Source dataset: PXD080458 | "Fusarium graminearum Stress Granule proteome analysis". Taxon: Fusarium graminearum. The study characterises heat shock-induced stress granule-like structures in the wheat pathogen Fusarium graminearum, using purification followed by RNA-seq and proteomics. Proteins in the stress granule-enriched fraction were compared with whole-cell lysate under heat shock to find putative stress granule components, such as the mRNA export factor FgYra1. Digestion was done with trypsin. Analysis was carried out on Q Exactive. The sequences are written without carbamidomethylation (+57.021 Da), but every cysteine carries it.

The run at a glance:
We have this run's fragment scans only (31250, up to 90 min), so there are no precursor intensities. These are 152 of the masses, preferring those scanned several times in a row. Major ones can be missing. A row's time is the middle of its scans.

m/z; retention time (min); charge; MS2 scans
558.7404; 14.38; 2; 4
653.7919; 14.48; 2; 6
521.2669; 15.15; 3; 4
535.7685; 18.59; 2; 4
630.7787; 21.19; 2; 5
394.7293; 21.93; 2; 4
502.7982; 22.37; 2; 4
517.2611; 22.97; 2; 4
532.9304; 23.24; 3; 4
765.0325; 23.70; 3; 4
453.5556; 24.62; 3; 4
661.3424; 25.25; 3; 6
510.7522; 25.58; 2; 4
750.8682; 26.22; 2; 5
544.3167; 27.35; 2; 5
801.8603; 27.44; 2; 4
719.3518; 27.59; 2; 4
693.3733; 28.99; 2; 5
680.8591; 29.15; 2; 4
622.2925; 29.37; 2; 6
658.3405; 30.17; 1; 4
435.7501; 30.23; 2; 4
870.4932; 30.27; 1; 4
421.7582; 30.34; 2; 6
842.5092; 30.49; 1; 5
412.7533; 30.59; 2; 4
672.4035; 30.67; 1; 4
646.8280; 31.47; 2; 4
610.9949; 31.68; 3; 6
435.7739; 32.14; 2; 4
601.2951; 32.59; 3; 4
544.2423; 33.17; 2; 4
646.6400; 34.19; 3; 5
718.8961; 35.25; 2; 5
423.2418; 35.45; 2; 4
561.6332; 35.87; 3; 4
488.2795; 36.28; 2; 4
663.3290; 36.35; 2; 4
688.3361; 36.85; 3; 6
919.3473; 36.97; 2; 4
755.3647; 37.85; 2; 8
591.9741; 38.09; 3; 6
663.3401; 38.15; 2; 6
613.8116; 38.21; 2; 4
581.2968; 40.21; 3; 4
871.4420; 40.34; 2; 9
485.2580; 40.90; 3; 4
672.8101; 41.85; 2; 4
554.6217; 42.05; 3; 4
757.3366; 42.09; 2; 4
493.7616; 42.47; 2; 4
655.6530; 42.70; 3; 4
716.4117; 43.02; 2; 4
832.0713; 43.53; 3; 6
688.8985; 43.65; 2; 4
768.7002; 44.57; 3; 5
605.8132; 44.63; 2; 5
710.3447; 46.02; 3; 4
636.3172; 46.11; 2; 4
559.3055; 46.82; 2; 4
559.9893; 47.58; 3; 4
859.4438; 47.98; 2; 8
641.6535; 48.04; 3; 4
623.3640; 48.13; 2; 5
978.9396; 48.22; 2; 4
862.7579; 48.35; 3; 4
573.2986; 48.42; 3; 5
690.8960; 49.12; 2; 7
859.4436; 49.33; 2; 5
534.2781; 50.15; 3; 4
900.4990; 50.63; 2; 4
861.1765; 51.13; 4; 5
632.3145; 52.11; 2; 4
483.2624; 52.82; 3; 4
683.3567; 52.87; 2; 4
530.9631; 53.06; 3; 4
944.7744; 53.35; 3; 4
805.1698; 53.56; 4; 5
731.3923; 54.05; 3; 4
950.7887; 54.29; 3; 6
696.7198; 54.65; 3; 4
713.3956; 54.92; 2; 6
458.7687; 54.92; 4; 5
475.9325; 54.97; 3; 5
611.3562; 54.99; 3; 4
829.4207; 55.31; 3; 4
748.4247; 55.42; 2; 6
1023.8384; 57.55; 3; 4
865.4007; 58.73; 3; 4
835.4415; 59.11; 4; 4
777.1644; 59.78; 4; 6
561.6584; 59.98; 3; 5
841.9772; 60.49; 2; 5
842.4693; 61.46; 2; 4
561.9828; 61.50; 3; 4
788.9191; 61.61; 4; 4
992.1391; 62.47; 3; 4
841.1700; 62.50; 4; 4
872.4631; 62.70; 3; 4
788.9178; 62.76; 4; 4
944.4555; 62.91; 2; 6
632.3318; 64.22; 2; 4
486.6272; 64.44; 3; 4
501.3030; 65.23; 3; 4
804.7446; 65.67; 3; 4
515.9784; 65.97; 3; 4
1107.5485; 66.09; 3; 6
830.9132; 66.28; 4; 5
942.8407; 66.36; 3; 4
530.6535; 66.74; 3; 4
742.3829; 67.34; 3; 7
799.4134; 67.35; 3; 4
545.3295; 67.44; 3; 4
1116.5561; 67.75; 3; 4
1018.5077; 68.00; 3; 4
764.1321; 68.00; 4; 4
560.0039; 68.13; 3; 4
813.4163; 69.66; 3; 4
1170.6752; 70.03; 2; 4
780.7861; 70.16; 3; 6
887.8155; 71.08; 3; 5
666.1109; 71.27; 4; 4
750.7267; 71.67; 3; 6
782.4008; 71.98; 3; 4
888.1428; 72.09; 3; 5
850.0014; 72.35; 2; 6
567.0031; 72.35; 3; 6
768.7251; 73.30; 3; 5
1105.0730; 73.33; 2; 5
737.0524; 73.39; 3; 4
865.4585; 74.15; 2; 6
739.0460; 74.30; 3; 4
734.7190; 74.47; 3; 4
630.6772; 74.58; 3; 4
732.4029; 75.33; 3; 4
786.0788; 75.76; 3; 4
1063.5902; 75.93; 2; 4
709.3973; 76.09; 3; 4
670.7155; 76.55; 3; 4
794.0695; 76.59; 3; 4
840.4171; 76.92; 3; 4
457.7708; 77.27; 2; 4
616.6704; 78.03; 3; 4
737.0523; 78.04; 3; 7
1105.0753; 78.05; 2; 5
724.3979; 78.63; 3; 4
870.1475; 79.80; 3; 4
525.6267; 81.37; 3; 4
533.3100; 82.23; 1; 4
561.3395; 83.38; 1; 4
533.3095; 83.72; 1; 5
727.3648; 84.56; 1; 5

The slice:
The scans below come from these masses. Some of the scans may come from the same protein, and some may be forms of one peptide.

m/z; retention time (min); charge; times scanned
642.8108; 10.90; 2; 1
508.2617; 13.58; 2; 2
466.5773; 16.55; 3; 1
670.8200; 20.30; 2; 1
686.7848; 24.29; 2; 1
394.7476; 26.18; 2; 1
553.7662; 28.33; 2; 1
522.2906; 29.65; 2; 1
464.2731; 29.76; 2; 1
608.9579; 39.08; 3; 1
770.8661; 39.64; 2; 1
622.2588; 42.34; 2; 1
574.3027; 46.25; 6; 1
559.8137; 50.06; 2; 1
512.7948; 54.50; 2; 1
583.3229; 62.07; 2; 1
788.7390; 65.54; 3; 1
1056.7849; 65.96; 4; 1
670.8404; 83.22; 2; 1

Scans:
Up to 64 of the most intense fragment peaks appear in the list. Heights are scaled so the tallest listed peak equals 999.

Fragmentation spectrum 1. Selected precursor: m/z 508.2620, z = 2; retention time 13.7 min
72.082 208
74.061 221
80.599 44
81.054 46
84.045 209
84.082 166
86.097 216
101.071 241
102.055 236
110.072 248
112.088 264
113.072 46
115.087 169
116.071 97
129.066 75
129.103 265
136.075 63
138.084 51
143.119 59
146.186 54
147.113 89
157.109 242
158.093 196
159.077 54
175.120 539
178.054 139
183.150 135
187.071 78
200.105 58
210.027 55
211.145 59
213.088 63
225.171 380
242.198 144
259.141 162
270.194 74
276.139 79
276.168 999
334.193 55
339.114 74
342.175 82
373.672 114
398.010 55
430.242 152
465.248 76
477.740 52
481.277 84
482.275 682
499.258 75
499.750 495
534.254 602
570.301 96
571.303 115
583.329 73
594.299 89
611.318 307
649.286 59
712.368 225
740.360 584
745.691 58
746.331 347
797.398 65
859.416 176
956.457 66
Proposed sequence: RLPDEETR (prob. 0.99)
Source protein: BAR domain-containing protein (FUG_LOCUS511744, A0A4E9EJM3, Gibberella zeae)
Annotation:
- T immonium, 74.061
- E-H2O immonium, 84.045
- L/I immonium, 86.097
- E immonium, 102.055
- R-NH3 immonium, 112.088
- y1-H2O, 157.109
- y1-NH3, 158.093
- y1, 175.120
- internal LP-CO, 183.150
- internal LP, 211.145
- internal PD, 213.088
- a2, 242.198
- y2-NH3, 259.141
- b2, 270.194
- y2, 276.168
- y6²⁺, 373.672
- b4-NH3, 465.248
- b4, 482.275
- p-H2O²⁺, 499.258
- p-NH3²⁺, 499.750
- y4, 534.254
- b5, 611.318
- y5, 649.286
- a6, 712.368
- b6, 740.360
- y6, 746.331
- y7, 859.416

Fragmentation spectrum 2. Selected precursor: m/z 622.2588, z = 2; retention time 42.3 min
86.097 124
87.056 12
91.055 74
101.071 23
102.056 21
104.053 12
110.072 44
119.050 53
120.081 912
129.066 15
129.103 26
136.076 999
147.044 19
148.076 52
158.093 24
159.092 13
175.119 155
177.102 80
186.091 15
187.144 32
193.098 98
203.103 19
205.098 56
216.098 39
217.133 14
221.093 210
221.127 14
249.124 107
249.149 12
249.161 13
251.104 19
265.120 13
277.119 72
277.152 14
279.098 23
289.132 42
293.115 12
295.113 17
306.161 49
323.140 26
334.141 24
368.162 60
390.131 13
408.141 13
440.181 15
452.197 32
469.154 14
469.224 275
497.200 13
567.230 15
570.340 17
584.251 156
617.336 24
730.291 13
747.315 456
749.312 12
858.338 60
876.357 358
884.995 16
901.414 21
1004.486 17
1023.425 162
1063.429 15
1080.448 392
Proposed sequence: YGFEYDYMR (prob. 0.99)
Source protein: Uncharacterized protein (FUG_LOCUS511667, A0A2H3HBU0, Gibberella zeae)
Annotation:
- E immonium, 102.056
- M immonium, 104.053
- F immonium, 120.081
- Y immonium, 136.076
- y1-NH3, 158.093
- y1, 175.119
- internal GF-CO, 177.102
- a2, 193.098
- internal GF, 205.098
- b2, 221.093
- internal FE-CO, 249.124
- internal YD-CO, 251.104
- internal EY-CO, 265.120
- internal FE, 277.119
- internal YD, 279.098
- y2-NH3, 289.132
- internal EY, 293.115
- internal YM, 295.113
- y2, 306.161
- internal GFE, 334.141
- b3, 368.162
- internal EYD-H2O, 390.131
- internal EYD, 408.141
- internal FEY, 440.181
- y3-NH3, 452.197
- y3, 469.224
- b4, 497.200
- y4, 584.251
- y5-NH3, 730.291
- y5, 747.315
- y6, 876.357
- y7, 1023.425
- y8-NH3, 1063.429
- y8, 1080.448

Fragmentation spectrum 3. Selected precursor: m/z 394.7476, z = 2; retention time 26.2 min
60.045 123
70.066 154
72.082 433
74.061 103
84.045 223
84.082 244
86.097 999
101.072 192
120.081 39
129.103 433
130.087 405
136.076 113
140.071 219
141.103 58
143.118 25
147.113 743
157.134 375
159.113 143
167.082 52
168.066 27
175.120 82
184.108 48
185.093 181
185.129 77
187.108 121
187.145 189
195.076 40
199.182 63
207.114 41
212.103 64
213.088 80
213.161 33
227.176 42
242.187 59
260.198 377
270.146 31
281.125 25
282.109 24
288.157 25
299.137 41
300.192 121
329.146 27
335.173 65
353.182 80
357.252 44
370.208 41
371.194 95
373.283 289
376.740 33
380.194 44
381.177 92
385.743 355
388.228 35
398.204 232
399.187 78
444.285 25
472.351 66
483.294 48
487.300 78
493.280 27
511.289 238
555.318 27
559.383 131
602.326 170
Proposed sequence: QTSVLLK (prob. 0.99)
Source protein: Uncharacterized protein (FUG_LOCUS511667, A0A2H3HBU0, Gibberella zeae)
Annotation:
- S immonium, 60.045
- V immonium, 72.082
- T immonium, 74.061
- Q-NH3 immonium, 84.045
- K-NH3 immonium, 84.082
- L/I immonium, 86.097
- a1, 101.072
- y1-H2O, 129.103
- y1-NH3, 130.087
- y1, 147.113
- internal SV-CO, 159.113
- internal SV, 187.108
- internal LL-CO, 199.182
- b2-H2O, 212.103
- b2-NH3, 213.088
- internal VL, 213.161
- internal LL, 227.176
- y2-H2O, 242.187
- y2, 260.198
- internal TSV-H2O, 270.146
- internal TSV, 288.157
- b3-H2O, 299.137
- internal SVL, 300.192
- y3, 373.283
- p-H2O²⁺, 385.743
- b4-H2O, 398.204
- b4-NH3, 399.187
- y4, 472.351
- b5-H2O, 511.289
- y5, 559.383

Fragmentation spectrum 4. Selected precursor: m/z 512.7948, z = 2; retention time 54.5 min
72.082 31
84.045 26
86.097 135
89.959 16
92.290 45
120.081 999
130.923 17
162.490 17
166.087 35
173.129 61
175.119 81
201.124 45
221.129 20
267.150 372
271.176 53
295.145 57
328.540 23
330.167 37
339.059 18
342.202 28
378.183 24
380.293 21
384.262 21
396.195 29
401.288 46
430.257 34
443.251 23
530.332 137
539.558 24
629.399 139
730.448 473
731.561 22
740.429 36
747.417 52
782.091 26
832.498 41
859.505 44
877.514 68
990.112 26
Proposed sequence: FFTVELIR (prob. 0.99)
Source protein: BAR domain-containing protein (FUG_LOCUS511744, A0A4E9EJM3, Gibberella zeae)
Annotation:
- V immonium, 72.082
- E-H2O immonium, 84.045
- L/I immonium, 86.097
- F immonium, 120.081
- internal TV-CO, 173.129
- y1, 175.119
- internal TV, 201.124
- a2, 267.150
- y2-NH3, 271.176
- b2, 295.145
- internal TVE, 330.167
- internal VEL, 342.202
- b3-H2O, 378.183
- y3-NH3, 384.262
- b3, 396.195
- y3, 401.288
- y7-H2O²⁺, 430.257
- internal TVEL, 443.251
- y4, 530.332
- y5, 629.399
- y6, 730.448
- y7-H2O, 859.505
- y7, 877.514

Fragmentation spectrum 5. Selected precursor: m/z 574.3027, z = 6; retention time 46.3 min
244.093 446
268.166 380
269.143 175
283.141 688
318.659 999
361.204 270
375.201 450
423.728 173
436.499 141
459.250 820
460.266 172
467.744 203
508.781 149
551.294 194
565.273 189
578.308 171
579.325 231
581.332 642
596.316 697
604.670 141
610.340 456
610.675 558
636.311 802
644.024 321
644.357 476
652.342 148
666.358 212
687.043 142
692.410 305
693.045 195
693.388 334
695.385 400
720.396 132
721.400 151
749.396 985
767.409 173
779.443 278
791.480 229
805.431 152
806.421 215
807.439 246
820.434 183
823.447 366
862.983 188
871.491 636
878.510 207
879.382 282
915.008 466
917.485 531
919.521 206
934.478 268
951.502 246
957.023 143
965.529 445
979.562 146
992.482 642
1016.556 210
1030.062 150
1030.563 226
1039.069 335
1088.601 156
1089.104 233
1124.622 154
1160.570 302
Proposed sequence: unknown

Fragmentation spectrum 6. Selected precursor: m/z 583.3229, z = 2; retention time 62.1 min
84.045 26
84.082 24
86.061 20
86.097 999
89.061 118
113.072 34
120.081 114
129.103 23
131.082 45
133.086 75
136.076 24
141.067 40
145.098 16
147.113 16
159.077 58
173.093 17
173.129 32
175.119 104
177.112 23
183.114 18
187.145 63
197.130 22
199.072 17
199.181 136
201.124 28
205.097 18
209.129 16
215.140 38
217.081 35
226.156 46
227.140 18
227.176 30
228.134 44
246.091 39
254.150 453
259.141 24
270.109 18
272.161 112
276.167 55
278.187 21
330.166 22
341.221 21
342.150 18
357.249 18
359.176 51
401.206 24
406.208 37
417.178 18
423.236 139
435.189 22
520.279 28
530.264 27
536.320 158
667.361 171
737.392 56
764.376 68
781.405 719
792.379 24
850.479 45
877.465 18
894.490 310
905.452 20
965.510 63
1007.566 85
Proposed sequence: GTLINMLFTR (prob. 0.99)
Source protein: Ceramide glucosyltransferase (FUG_LOCUS355911, A0A4E9E491, Gibberella zeae)
Annotation:
- L/I immonium, 86.097
- F immonium, 120.081
- a2, 131.082
- b2-H2O, 141.067
- b2, 159.077
- y1, 175.119
- internal TL-CO, 187.145
- internal TL-H2O, 197.130
- internal LI-CO, 199.181
- internal TL, 215.140
- internal LI, 227.176
- internal IN, 228.134
- internal NM, 246.091
- b3-H2O, 254.150
- y2-NH3, 259.141
- b3, 272.161
- y2, 276.167
- internal LIN, 341.221
- internal INM, 359.176
- y3-NH3, 406.208
- y3, 423.236
- y4, 536.320
- y5, 667.361
- y6-NH3, 764.376
- y6, 781.405
- y7-NH3, 877.465
- y7, 894.490
- y8, 1007.566

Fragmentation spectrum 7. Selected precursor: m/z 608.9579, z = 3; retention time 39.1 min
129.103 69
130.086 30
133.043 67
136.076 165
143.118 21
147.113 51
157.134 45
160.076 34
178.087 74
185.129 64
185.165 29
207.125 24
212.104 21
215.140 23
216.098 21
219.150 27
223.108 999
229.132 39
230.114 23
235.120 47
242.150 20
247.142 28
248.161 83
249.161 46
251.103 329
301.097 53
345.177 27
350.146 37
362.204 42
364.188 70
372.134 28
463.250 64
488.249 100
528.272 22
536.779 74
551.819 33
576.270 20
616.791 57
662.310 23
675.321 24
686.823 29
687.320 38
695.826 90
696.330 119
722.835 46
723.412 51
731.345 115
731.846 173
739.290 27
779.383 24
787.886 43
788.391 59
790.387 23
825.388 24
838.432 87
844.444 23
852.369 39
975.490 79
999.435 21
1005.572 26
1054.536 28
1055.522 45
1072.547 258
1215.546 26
Proposed sequence: SYLAGTCPHDLFTNTK (prob. 0.99)
Source protein: Uncharacterized protein (FUG_LOCUS511667, A0A2H3HBU0, Gibberella zeae)
Annotation:
- y1-H2O, 129.103
- y1-NH3, 130.086
- C(cam) immonium, 133.043
- Y immonium, 136.076
- y1, 147.113
- internal LA-CO, 157.134
- internal LA, 185.129
- internal PH-CO, 207.125
- internal AGT-H2O, 212.104
- internal TN, 216.098
- a2, 223.108
- internal AGT, 230.114
- internal PH, 235.120
- internal LAG, 242.150
- y2, 248.161
- b2, 251.103
- y3-NH3, 345.177
- internal PHD, 350.146
- y3, 362.204
- b3, 364.188
- y4, 463.250
- y8²⁺, 488.249
- y9²⁺, 536.779
- y10²⁺, 616.791
- y12-H2O²⁺, 686.823
- y12-H2O²⁺+i, 687.320
- y12²⁺, 695.826
- y12²⁺+i, 696.330
- y13-NH3²⁺, 722.835
- y6, 723.412
- y13²⁺, 731.345
- y13²⁺+i, 731.846
- y14²⁺, 787.886
- y14²⁺+i, 788.391
- y7, 838.432
- y8, 975.490
- y9-H2O, 1054.536
- y9-NH3, 1055.522
- y9, 1072.547
- b11, 1215.546

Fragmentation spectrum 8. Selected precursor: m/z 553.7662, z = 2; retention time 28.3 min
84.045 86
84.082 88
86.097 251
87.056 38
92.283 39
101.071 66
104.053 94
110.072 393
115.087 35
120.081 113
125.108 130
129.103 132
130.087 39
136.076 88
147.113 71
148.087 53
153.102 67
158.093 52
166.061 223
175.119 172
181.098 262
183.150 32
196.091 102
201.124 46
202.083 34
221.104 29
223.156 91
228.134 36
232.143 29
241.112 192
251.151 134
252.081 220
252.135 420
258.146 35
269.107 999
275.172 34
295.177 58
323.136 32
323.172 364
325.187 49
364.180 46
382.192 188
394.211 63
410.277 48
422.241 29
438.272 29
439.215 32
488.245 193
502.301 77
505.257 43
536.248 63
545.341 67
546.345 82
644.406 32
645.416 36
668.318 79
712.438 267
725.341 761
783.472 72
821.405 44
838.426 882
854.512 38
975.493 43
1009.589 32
Proposed sequence: MHLGYAQMR (prob. 0.99)
Source protein: Uncharacterized protein (FUG_LOCUS511667, A0A2H3HBU0, Gibberella zeae)
Annotation:
- Q-NH3 immonium, 84.045
- L/I immonium, 86.097
- Q immonium, 101.071
- M immonium, 104.053
- H immonium, 110.072
- Y immonium, 136.076
- y1-NH3, 158.093
- y1, 175.119
- internal HL-CO, 223.156
- a2, 241.112
- internal HL, 251.151
- b2, 269.107
- b3-H2O, 364.180
- b3, 382.192
- b4, 439.215
- y8²⁺, 488.245
- y4, 505.257
- y5, 668.318
- y6, 725.341
- y7-NH3, 821.405
- y7, 838.426
- y8, 975.493

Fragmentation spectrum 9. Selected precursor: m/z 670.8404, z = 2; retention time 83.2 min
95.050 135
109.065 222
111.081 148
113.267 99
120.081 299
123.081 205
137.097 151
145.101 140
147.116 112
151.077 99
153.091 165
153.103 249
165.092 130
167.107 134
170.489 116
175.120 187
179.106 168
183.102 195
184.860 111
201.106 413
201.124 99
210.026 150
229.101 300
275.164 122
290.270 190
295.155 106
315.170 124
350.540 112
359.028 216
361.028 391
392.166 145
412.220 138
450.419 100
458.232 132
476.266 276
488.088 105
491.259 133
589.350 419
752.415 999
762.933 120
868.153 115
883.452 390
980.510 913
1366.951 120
Proposed sequence: no peptide assigned

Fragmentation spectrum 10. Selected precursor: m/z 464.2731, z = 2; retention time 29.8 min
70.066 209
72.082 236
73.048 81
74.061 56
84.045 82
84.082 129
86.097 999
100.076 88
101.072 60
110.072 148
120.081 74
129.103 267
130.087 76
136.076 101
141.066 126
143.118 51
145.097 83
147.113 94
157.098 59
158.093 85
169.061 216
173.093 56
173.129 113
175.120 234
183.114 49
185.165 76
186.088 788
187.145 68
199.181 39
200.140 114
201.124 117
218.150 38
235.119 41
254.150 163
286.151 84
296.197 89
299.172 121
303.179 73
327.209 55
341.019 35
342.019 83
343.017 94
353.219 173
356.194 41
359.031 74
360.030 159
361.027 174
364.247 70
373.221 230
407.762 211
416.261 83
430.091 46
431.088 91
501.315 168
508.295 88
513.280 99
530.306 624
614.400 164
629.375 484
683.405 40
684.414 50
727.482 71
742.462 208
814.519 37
Proposed sequence: ANLVNLQR (prob. 0.99)
Source protein: BAR domain-containing protein (FUG_LOCUS511744, A0A4E9EJM3, Gibberella zeae)
Annotation:
- V immonium, 72.082
- Q-NH3 immonium, 84.045
- L/I immonium, 86.097
- Q immonium, 101.072
- a2, 158.093
- b2-NH3, 169.061
- y1, 175.120
- b2, 186.088
- y2-NH3, 286.151
- b3, 299.172
- y2, 303.179
- internal NLQ, 356.194
- y3, 416.261
- y4-NH3, 513.280
- y4, 530.306
- y5, 629.375
- y6, 742.462
Further peaks fit a co-eluting peptide: LSLLKPTR/2 at m/z 464.30, with b2 201.124, y3 373.221, y4 501.315, y5 614.400, y6 727.482, y7 814.519

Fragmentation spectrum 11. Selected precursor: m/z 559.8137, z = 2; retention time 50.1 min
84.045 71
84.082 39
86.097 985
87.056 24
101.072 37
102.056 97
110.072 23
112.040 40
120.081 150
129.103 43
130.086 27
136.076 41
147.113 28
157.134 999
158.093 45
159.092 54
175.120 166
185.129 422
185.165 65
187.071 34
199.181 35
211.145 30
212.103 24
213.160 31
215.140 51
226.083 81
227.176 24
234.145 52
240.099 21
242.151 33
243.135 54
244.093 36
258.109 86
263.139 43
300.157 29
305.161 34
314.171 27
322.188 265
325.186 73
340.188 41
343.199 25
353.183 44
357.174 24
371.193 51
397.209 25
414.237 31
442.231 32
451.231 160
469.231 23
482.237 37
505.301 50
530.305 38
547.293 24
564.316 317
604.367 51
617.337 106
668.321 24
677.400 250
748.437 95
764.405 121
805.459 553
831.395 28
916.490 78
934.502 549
Proposed sequence: ALEGAILEFR (prob. 0.99)
Source protein: BAR domain-containing protein (FUG_LOCUS511744, A0A4E9EJM3, Gibberella zeae)
Annotation:
- E-H2O immonium, 84.045
- L/I immonium, 86.097
- E immonium, 102.056
- F immonium, 120.081
- a2, 157.134
- y1-NH3, 158.093
- y1, 175.120
- b2, 185.129
- internal EG, 187.071
- internal IL-CO, 199.181
- internal LE-CO, 215.140
- internal IL, 227.176
- internal EGA-H2O, 240.099
- internal GAI, 242.151
- internal LE, 243.135
- internal EGA, 258.109
- internal LEG, 300.157
- y2-NH3, 305.161
- b3, 314.171
- y2, 322.188
- a4, 343.199
- b4-H2O, 353.183
- b4, 371.193
- a5, 414.237
- b5, 442.231
- y3, 451.231
- y4-NH3, 547.293
- y4, 564.316
- y5, 677.400
- y6, 748.437
- y7, 805.459
- y8-H2O, 916.490
- y8, 934.502

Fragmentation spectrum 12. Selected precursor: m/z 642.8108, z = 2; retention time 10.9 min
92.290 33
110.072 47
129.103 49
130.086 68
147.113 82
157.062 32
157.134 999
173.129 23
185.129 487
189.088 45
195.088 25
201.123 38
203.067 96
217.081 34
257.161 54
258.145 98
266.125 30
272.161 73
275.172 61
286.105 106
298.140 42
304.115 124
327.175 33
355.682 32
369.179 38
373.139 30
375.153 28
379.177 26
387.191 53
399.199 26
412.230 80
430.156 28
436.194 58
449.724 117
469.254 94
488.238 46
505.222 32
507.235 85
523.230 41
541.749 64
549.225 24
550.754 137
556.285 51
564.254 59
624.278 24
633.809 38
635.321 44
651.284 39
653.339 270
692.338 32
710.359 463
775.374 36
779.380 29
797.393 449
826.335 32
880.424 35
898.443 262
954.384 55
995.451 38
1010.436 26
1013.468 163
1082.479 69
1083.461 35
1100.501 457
Proposed sequence: ALSDTSGPSGHQK (prob. 0.99)
Source protein: Uncharacterized protein (FUG_LOCUS511667, A0A2H3HBU0, Gibberella zeae)
Annotation:
- H immonium, 110.072
- y1-H2O, 129.103
- y1-NH3, 130.086
- y1, 147.113
- a2, 157.134
- internal LS-CO, 173.129
- b2, 185.129
- internal TS, 189.088
- internal GH, 195.088
- internal LS, 201.123
- internal SD, 203.067
- internal DT, 217.081
- y2-H2O, 257.161
- y2-NH3, 258.145
- internal HQ, 266.125
- b3, 272.161
- y2, 275.172
- internal SDT-H2O, 286.105
- internal SDT, 304.115
- y6²⁺, 327.175
- y7²⁺, 355.682
- b4-H2O, 369.179
- internal PSGH, 379.177
- b4, 387.191
- y8²⁺, 399.199
- y3, 412.230
- y9²⁺, 449.724
- y4, 469.254
- b5, 488.238
- y10²⁺, 507.235
- y11-H2O²⁺, 541.749
- y11²⁺, 550.754
- y5, 556.285
- p-H2O²⁺, 633.809
- y6-H2O, 635.321
- y6, 653.339
- y7, 710.359
- y8-H2O, 779.380
- y8, 797.393
- y9-H2O, 880.424
- y9, 898.443
- y10-H2O, 995.451
- y10, 1013.468
- y11-H2O, 1082.479
- y11-NH3, 1083.461
- y11, 1100.501

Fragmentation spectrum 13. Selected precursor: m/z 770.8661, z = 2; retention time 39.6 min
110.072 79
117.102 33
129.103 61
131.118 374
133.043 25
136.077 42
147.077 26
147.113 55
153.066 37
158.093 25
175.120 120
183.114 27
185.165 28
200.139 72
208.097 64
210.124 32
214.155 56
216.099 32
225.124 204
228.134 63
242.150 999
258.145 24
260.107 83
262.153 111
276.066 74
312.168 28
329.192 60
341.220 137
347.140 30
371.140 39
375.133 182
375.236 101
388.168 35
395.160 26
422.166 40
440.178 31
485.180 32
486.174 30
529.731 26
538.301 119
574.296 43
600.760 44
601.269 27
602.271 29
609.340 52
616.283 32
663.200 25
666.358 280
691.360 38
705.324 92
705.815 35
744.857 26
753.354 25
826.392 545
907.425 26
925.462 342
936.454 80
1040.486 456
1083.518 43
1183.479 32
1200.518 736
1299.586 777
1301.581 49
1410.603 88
Proposed sequence: LQVCDVCGAYLSR (prob. 0.99)
Source protein: Uncharacterized protein (FUG_LOCUS511667, A0A2H3HBU0, Gibberella zeae)
Annotation:
- C(cam) immonium, 133.043
- Y immonium, 136.077
- y1-NH3, 158.093
- y1, 175.120
- internal QV-CO, 200.139
- a2, 214.155
- b2-NH3, 225.124
- internal QV, 228.134
- b2, 242.150
- internal VC, 260.107
- y2, 262.153
- internal CD, 276.066
- b3, 341.220
- internal VCD, 375.133
- y3, 375.236
- internal QVC, 388.168
- y4, 538.301
- y10²⁺, 600.760
- y5, 609.340
- b5, 616.283
- y6, 666.358
- y12-H2O²⁺, 705.324
- y12-NH3²⁺, 705.815
- y7, 826.392
- y8, 925.462
- y9, 1040.486
- y10, 1200.518
- y11, 1299.586

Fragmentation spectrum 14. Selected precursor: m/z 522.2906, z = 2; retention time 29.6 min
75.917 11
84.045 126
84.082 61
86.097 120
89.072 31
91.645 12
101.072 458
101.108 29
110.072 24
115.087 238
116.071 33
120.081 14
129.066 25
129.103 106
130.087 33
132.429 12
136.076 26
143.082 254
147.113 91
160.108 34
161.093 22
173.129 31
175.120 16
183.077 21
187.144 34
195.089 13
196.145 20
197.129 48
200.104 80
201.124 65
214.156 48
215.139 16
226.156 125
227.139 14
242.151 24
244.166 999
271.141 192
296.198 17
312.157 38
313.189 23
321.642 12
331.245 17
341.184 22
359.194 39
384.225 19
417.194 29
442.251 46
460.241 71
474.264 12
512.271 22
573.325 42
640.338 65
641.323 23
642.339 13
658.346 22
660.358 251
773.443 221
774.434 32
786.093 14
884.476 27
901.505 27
Proposed sequence: AAQLSLTDPK (prob. 0.99)
Source protein: Uncharacterized protein (FUG_LOCUS511667, A0A2H3HBU0, Gibberella zeae)
Annotation:
- Q-NH3 immonium, 84.045
- K-NH3 immonium, 84.082
- L/I immonium, 86.097
- Q immonium, 101.072
- K immonium, 101.108
- a2, 115.087
- y1-H2O, 129.103
- y1-NH3, 130.087
- b2, 143.082
- y1, 147.113
- internal LS-CO, 173.129
- internal LT-CO, 187.144
- internal LT-H2O, 197.129
- internal AQ, 200.104
- internal LS, 201.124
- internal QL-CO, 214.156
- internal LT, 215.139
- y2-H2O, 226.156
- y2-NH3, 227.139
- internal QL, 242.151
- y2, 244.166
- b3, 271.141
- internal AQL, 313.189
- y3-H2O, 341.184
- y3, 359.194
- b4, 384.225
- y8-H2O²⁺, 442.251
- y4, 460.241
- y5, 573.325
- y6, 660.358
- y7, 773.443
- y8-NH3, 884.476
- y8, 901.505

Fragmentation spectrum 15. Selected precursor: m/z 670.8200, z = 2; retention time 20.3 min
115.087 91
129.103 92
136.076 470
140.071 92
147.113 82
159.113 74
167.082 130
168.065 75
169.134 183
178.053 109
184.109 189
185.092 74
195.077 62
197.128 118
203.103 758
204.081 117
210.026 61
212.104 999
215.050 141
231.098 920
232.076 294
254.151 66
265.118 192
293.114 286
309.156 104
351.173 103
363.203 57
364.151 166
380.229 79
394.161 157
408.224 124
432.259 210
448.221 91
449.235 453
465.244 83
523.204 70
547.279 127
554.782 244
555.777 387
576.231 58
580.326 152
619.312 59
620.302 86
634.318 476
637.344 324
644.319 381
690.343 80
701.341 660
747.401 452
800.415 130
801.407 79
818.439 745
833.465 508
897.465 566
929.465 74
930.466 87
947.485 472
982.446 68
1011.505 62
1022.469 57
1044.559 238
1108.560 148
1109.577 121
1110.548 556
Proposed sequence: TEYEALSDREK (prob. 0.99)
Source protein: Uncharacterized protein (FUG_LOCUS511667, A0A2H3HBU0, Gibberella zeae)
Annotation:
- y1-H2O, 129.103
- Y immonium, 136.076
- y1, 147.113
- a2, 203.103
- b2, 231.098
- internal EY-CO, 265.118
- internal EY, 293.114
- internal YEA, 364.151
- b3, 394.161
- y3, 432.259
- y8-H2O²⁺, 465.244
- b4, 523.204
- y4, 547.279
- y9²⁺, 555.777
- b5-H2O, 576.231
- y10²⁺, 620.302
- y5, 634.318
- y6, 747.401
- y7-NH3, 801.407
- y7, 818.439
- y8-H2O, 929.465
- y8-H2O+i, 930.466
- y8, 947.485
- y9, 1110.548

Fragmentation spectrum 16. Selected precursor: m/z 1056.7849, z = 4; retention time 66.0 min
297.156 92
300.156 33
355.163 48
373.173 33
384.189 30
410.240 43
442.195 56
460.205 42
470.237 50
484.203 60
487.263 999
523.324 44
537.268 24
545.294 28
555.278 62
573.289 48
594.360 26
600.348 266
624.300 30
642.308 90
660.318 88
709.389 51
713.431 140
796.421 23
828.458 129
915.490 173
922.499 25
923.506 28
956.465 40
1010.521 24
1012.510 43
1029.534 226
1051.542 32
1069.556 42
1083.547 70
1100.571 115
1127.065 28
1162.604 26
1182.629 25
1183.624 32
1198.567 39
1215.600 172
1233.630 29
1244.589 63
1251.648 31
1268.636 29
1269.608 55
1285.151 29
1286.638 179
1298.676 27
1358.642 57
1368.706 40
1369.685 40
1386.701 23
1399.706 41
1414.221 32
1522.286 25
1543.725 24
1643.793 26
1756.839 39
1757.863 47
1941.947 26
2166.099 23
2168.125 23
Proposed sequence: no peptide assigned

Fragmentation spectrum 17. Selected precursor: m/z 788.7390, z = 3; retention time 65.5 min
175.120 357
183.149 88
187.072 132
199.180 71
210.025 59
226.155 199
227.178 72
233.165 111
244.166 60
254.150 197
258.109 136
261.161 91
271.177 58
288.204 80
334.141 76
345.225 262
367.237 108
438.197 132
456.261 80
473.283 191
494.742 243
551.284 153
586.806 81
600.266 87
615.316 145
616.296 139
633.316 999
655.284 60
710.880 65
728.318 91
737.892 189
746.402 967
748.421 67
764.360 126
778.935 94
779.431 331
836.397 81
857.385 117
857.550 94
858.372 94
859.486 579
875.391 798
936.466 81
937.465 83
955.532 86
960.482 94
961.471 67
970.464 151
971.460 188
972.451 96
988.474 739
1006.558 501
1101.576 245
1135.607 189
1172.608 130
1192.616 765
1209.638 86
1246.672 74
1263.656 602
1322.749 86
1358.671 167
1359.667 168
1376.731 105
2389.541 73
Proposed sequence: FPNTTGEQILAGEFLLCQGIR (prob. 0.98)
Source protein: BAR domain-containing protein (FUG_LOCUS511744, A0A4E9EJM3, Gibberella zeae)
Annotation:
- y1, 175.120
- internal GE, 187.072
- internal IL-CO, 199.180
- internal IL, 227.178
- internal FL-CO, 233.165
- internal EQ, 258.109
- internal FL, 261.161
- y2-NH3, 271.177
- y2, 288.204
- internal GEF, 334.141
- y3, 345.225
- y4-NH3, 456.261
- y4, 473.283
- internal PNTTGE, 600.266
- y5-NH3, 616.296
- y5, 633.316
- y6, 746.402
- b8-H2O, 857.385
- b8-NH3, 858.372
- y7, 859.486
- b8, 875.391
- a9, 960.482
- b9-H2O, 970.464
- b9-NH3, 971.460
- b9, 988.474
- y8, 1006.558
- b10, 1101.576
- y9, 1135.607
- b11, 1172.608
- y10, 1192.616
- y11, 1263.656
- b13, 1358.671
- b13+i, 1359.667
- y12, 1376.731

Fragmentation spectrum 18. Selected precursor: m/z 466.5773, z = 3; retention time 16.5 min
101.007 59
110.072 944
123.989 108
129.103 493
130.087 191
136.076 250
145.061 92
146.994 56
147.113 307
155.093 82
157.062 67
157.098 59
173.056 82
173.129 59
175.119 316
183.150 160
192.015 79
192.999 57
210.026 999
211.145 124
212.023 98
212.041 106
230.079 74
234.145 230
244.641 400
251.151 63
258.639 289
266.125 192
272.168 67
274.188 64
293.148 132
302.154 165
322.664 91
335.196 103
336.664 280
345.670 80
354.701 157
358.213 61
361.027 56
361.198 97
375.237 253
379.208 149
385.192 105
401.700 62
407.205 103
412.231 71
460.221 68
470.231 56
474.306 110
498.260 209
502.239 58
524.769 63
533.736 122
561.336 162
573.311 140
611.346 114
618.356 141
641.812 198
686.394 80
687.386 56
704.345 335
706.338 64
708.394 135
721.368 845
Proposed sequence: HQIHSSPLYTSK (prob. 0.99)
Source protein: DNA-directed RNA polymerase III subunit (FUG_LOCUS416554, A0A2H3GEI9, Gibberella zeae)
Annotation:
- H immonium, 110.072
- y1-H2O, 129.103
- y1-NH3, 130.087
- Y immonium, 136.076
- y1, 147.113
- y2, 234.145
- b4²⁺, 258.639
- b2, 266.125
- b5-H2O²⁺, 293.148
- b5²⁺, 302.154
- y3, 335.196
- b6-H2O²⁺, 336.664
- b6²⁺, 345.670
- y6²⁺, 354.701
- b3-H2O, 361.198
- b3, 379.208
- b7-H2O²⁺, 385.192
- y4, 498.260
- y5, 611.346
- y6, 708.394

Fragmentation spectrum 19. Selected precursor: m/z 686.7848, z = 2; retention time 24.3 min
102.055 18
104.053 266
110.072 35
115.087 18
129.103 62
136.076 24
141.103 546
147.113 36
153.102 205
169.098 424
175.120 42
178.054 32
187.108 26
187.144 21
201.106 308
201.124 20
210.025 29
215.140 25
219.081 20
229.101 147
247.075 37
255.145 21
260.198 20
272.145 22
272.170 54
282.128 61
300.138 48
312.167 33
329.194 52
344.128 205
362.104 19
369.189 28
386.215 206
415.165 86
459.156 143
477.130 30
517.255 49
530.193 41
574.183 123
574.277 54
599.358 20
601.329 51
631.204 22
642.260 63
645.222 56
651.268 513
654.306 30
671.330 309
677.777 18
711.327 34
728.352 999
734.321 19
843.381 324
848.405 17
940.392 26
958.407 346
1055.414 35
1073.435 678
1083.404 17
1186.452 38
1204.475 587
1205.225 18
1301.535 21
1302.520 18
Proposed sequence: APMDDDGPGMGGPR (prob. 0.99)
Source protein: Uncharacterized protein (FUG_LOCUS511667, A0A2H3HBU0, Gibberella zeae)
Annotation:
- M immonium, 104.053
- a2, 141.103
- b2, 169.098
- y1, 175.120
- internal PM-CO, 201.106
- internal MD-CO, 219.081
- internal PM, 229.101
- internal MD, 247.075
- y2-NH3, 255.145
- a3, 272.145
- y2, 272.170
- b3-H2O, 282.128
- b3, 300.138
- y3-NH3, 312.167
- y3, 329.194
- internal PMD, 344.128
- internal MDD, 362.104
- y4-NH3, 369.189
- y4, 386.215
- b4, 415.165
- internal PMDD, 459.156
- internal MDDD, 477.130
- y5, 517.255
- b5, 530.193
- internal PMDDD, 574.183
- y6, 574.277
- internal PMDDDG, 631.204
- y13-H2O²⁺, 642.260
- b6, 645.222
- y13²⁺, 651.268
- y7-NH3, 654.306
- y7, 671.330
- p-H2O²⁺, 677.777
- y8-NH3, 711.327
- y8, 728.352
- y9, 843.381
- y10-H2O, 940.392
- y10, 958.407
- y11-H2O, 1055.414
- y11, 1073.435
- y12, 1204.475
- y13, 1301.535

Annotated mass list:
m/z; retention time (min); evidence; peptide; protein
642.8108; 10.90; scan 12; ALSDTSGPSGHQK; Uncharacterized protein (A0A2H3HBU0)
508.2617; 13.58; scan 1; RLPDEETR; BAR domain-containing protein (A0A4E9EJM3)
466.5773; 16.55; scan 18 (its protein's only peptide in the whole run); HQIHSSPLYTSK; DNA-directed RNA polymerase III subunit (A0A2H3GEI9) (rests on one peptide)
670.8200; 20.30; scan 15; TEYEALSDREK; Uncharacterized protein (A0A2H3HBU0)
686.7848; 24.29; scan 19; APMDDDGPGMGGPR; Uncharacterized protein (A0A2H3HBU0)
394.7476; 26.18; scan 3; QTSVLLK; Uncharacterized protein (A0A2H3HBU0)
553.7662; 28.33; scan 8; MHLGYAQMR; Uncharacterized protein (A0A2H3HBU0)
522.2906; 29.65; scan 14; AAQLSLTDPK; Uncharacterized protein (A0A2H3HBU0)
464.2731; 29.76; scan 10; ANLVNLQR; BAR domain-containing protein (A0A4E9EJM3)
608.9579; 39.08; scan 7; SYLAGTCPHDLFTNTK; Uncharacterized protein (A0A2H3HBU0)
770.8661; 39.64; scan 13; LQVCDVCGAYLSR; Uncharacterized protein (A0A2H3HBU0)
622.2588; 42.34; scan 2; YGFEYDYMR; Uncharacterized protein (A0A2H3HBU0)
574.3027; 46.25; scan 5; unlabelled; -
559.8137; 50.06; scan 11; ALEGAILEFR; BAR domain-containing protein (A0A4E9EJM3)
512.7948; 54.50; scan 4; FFTVELIR; BAR domain-containing protein (A0A4E9EJM3)
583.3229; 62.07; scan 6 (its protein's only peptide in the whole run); GTLINMLFTR; Ceramide glucosyltransferase (A0A4E9E491) (rests on one peptide)
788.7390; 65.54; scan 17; FPNTTGEQILAGEFLLCQGIR; BAR domain-containing protein (A0A4E9EJM3)
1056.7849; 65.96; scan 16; unlabelled; -
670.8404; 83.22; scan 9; unlabelled; -

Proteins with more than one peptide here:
- Scans 1, 4, 10, 11 and 17: 5 peptides of BAR domain-containing protein (FUG_LOCUS511744, A0A4E9EJM3, Gibberella zeae). These scans cover residues 480-487, 548-568, 579-588, 590-597 and 714-721 of its 766 residues.
- Scans 2, 3, 7, 8, 12, 13, 14, 15 and 19: 9 peptides of Uncharacterized protein (FUG_LOCUS511667, A0A2H3HBU0, Gibberella zeae). These scans cover residues 21-30, 34-49, 65-75, 78-86, 115-121, 172-197, 212-220 and 236-249 of its 270 residues.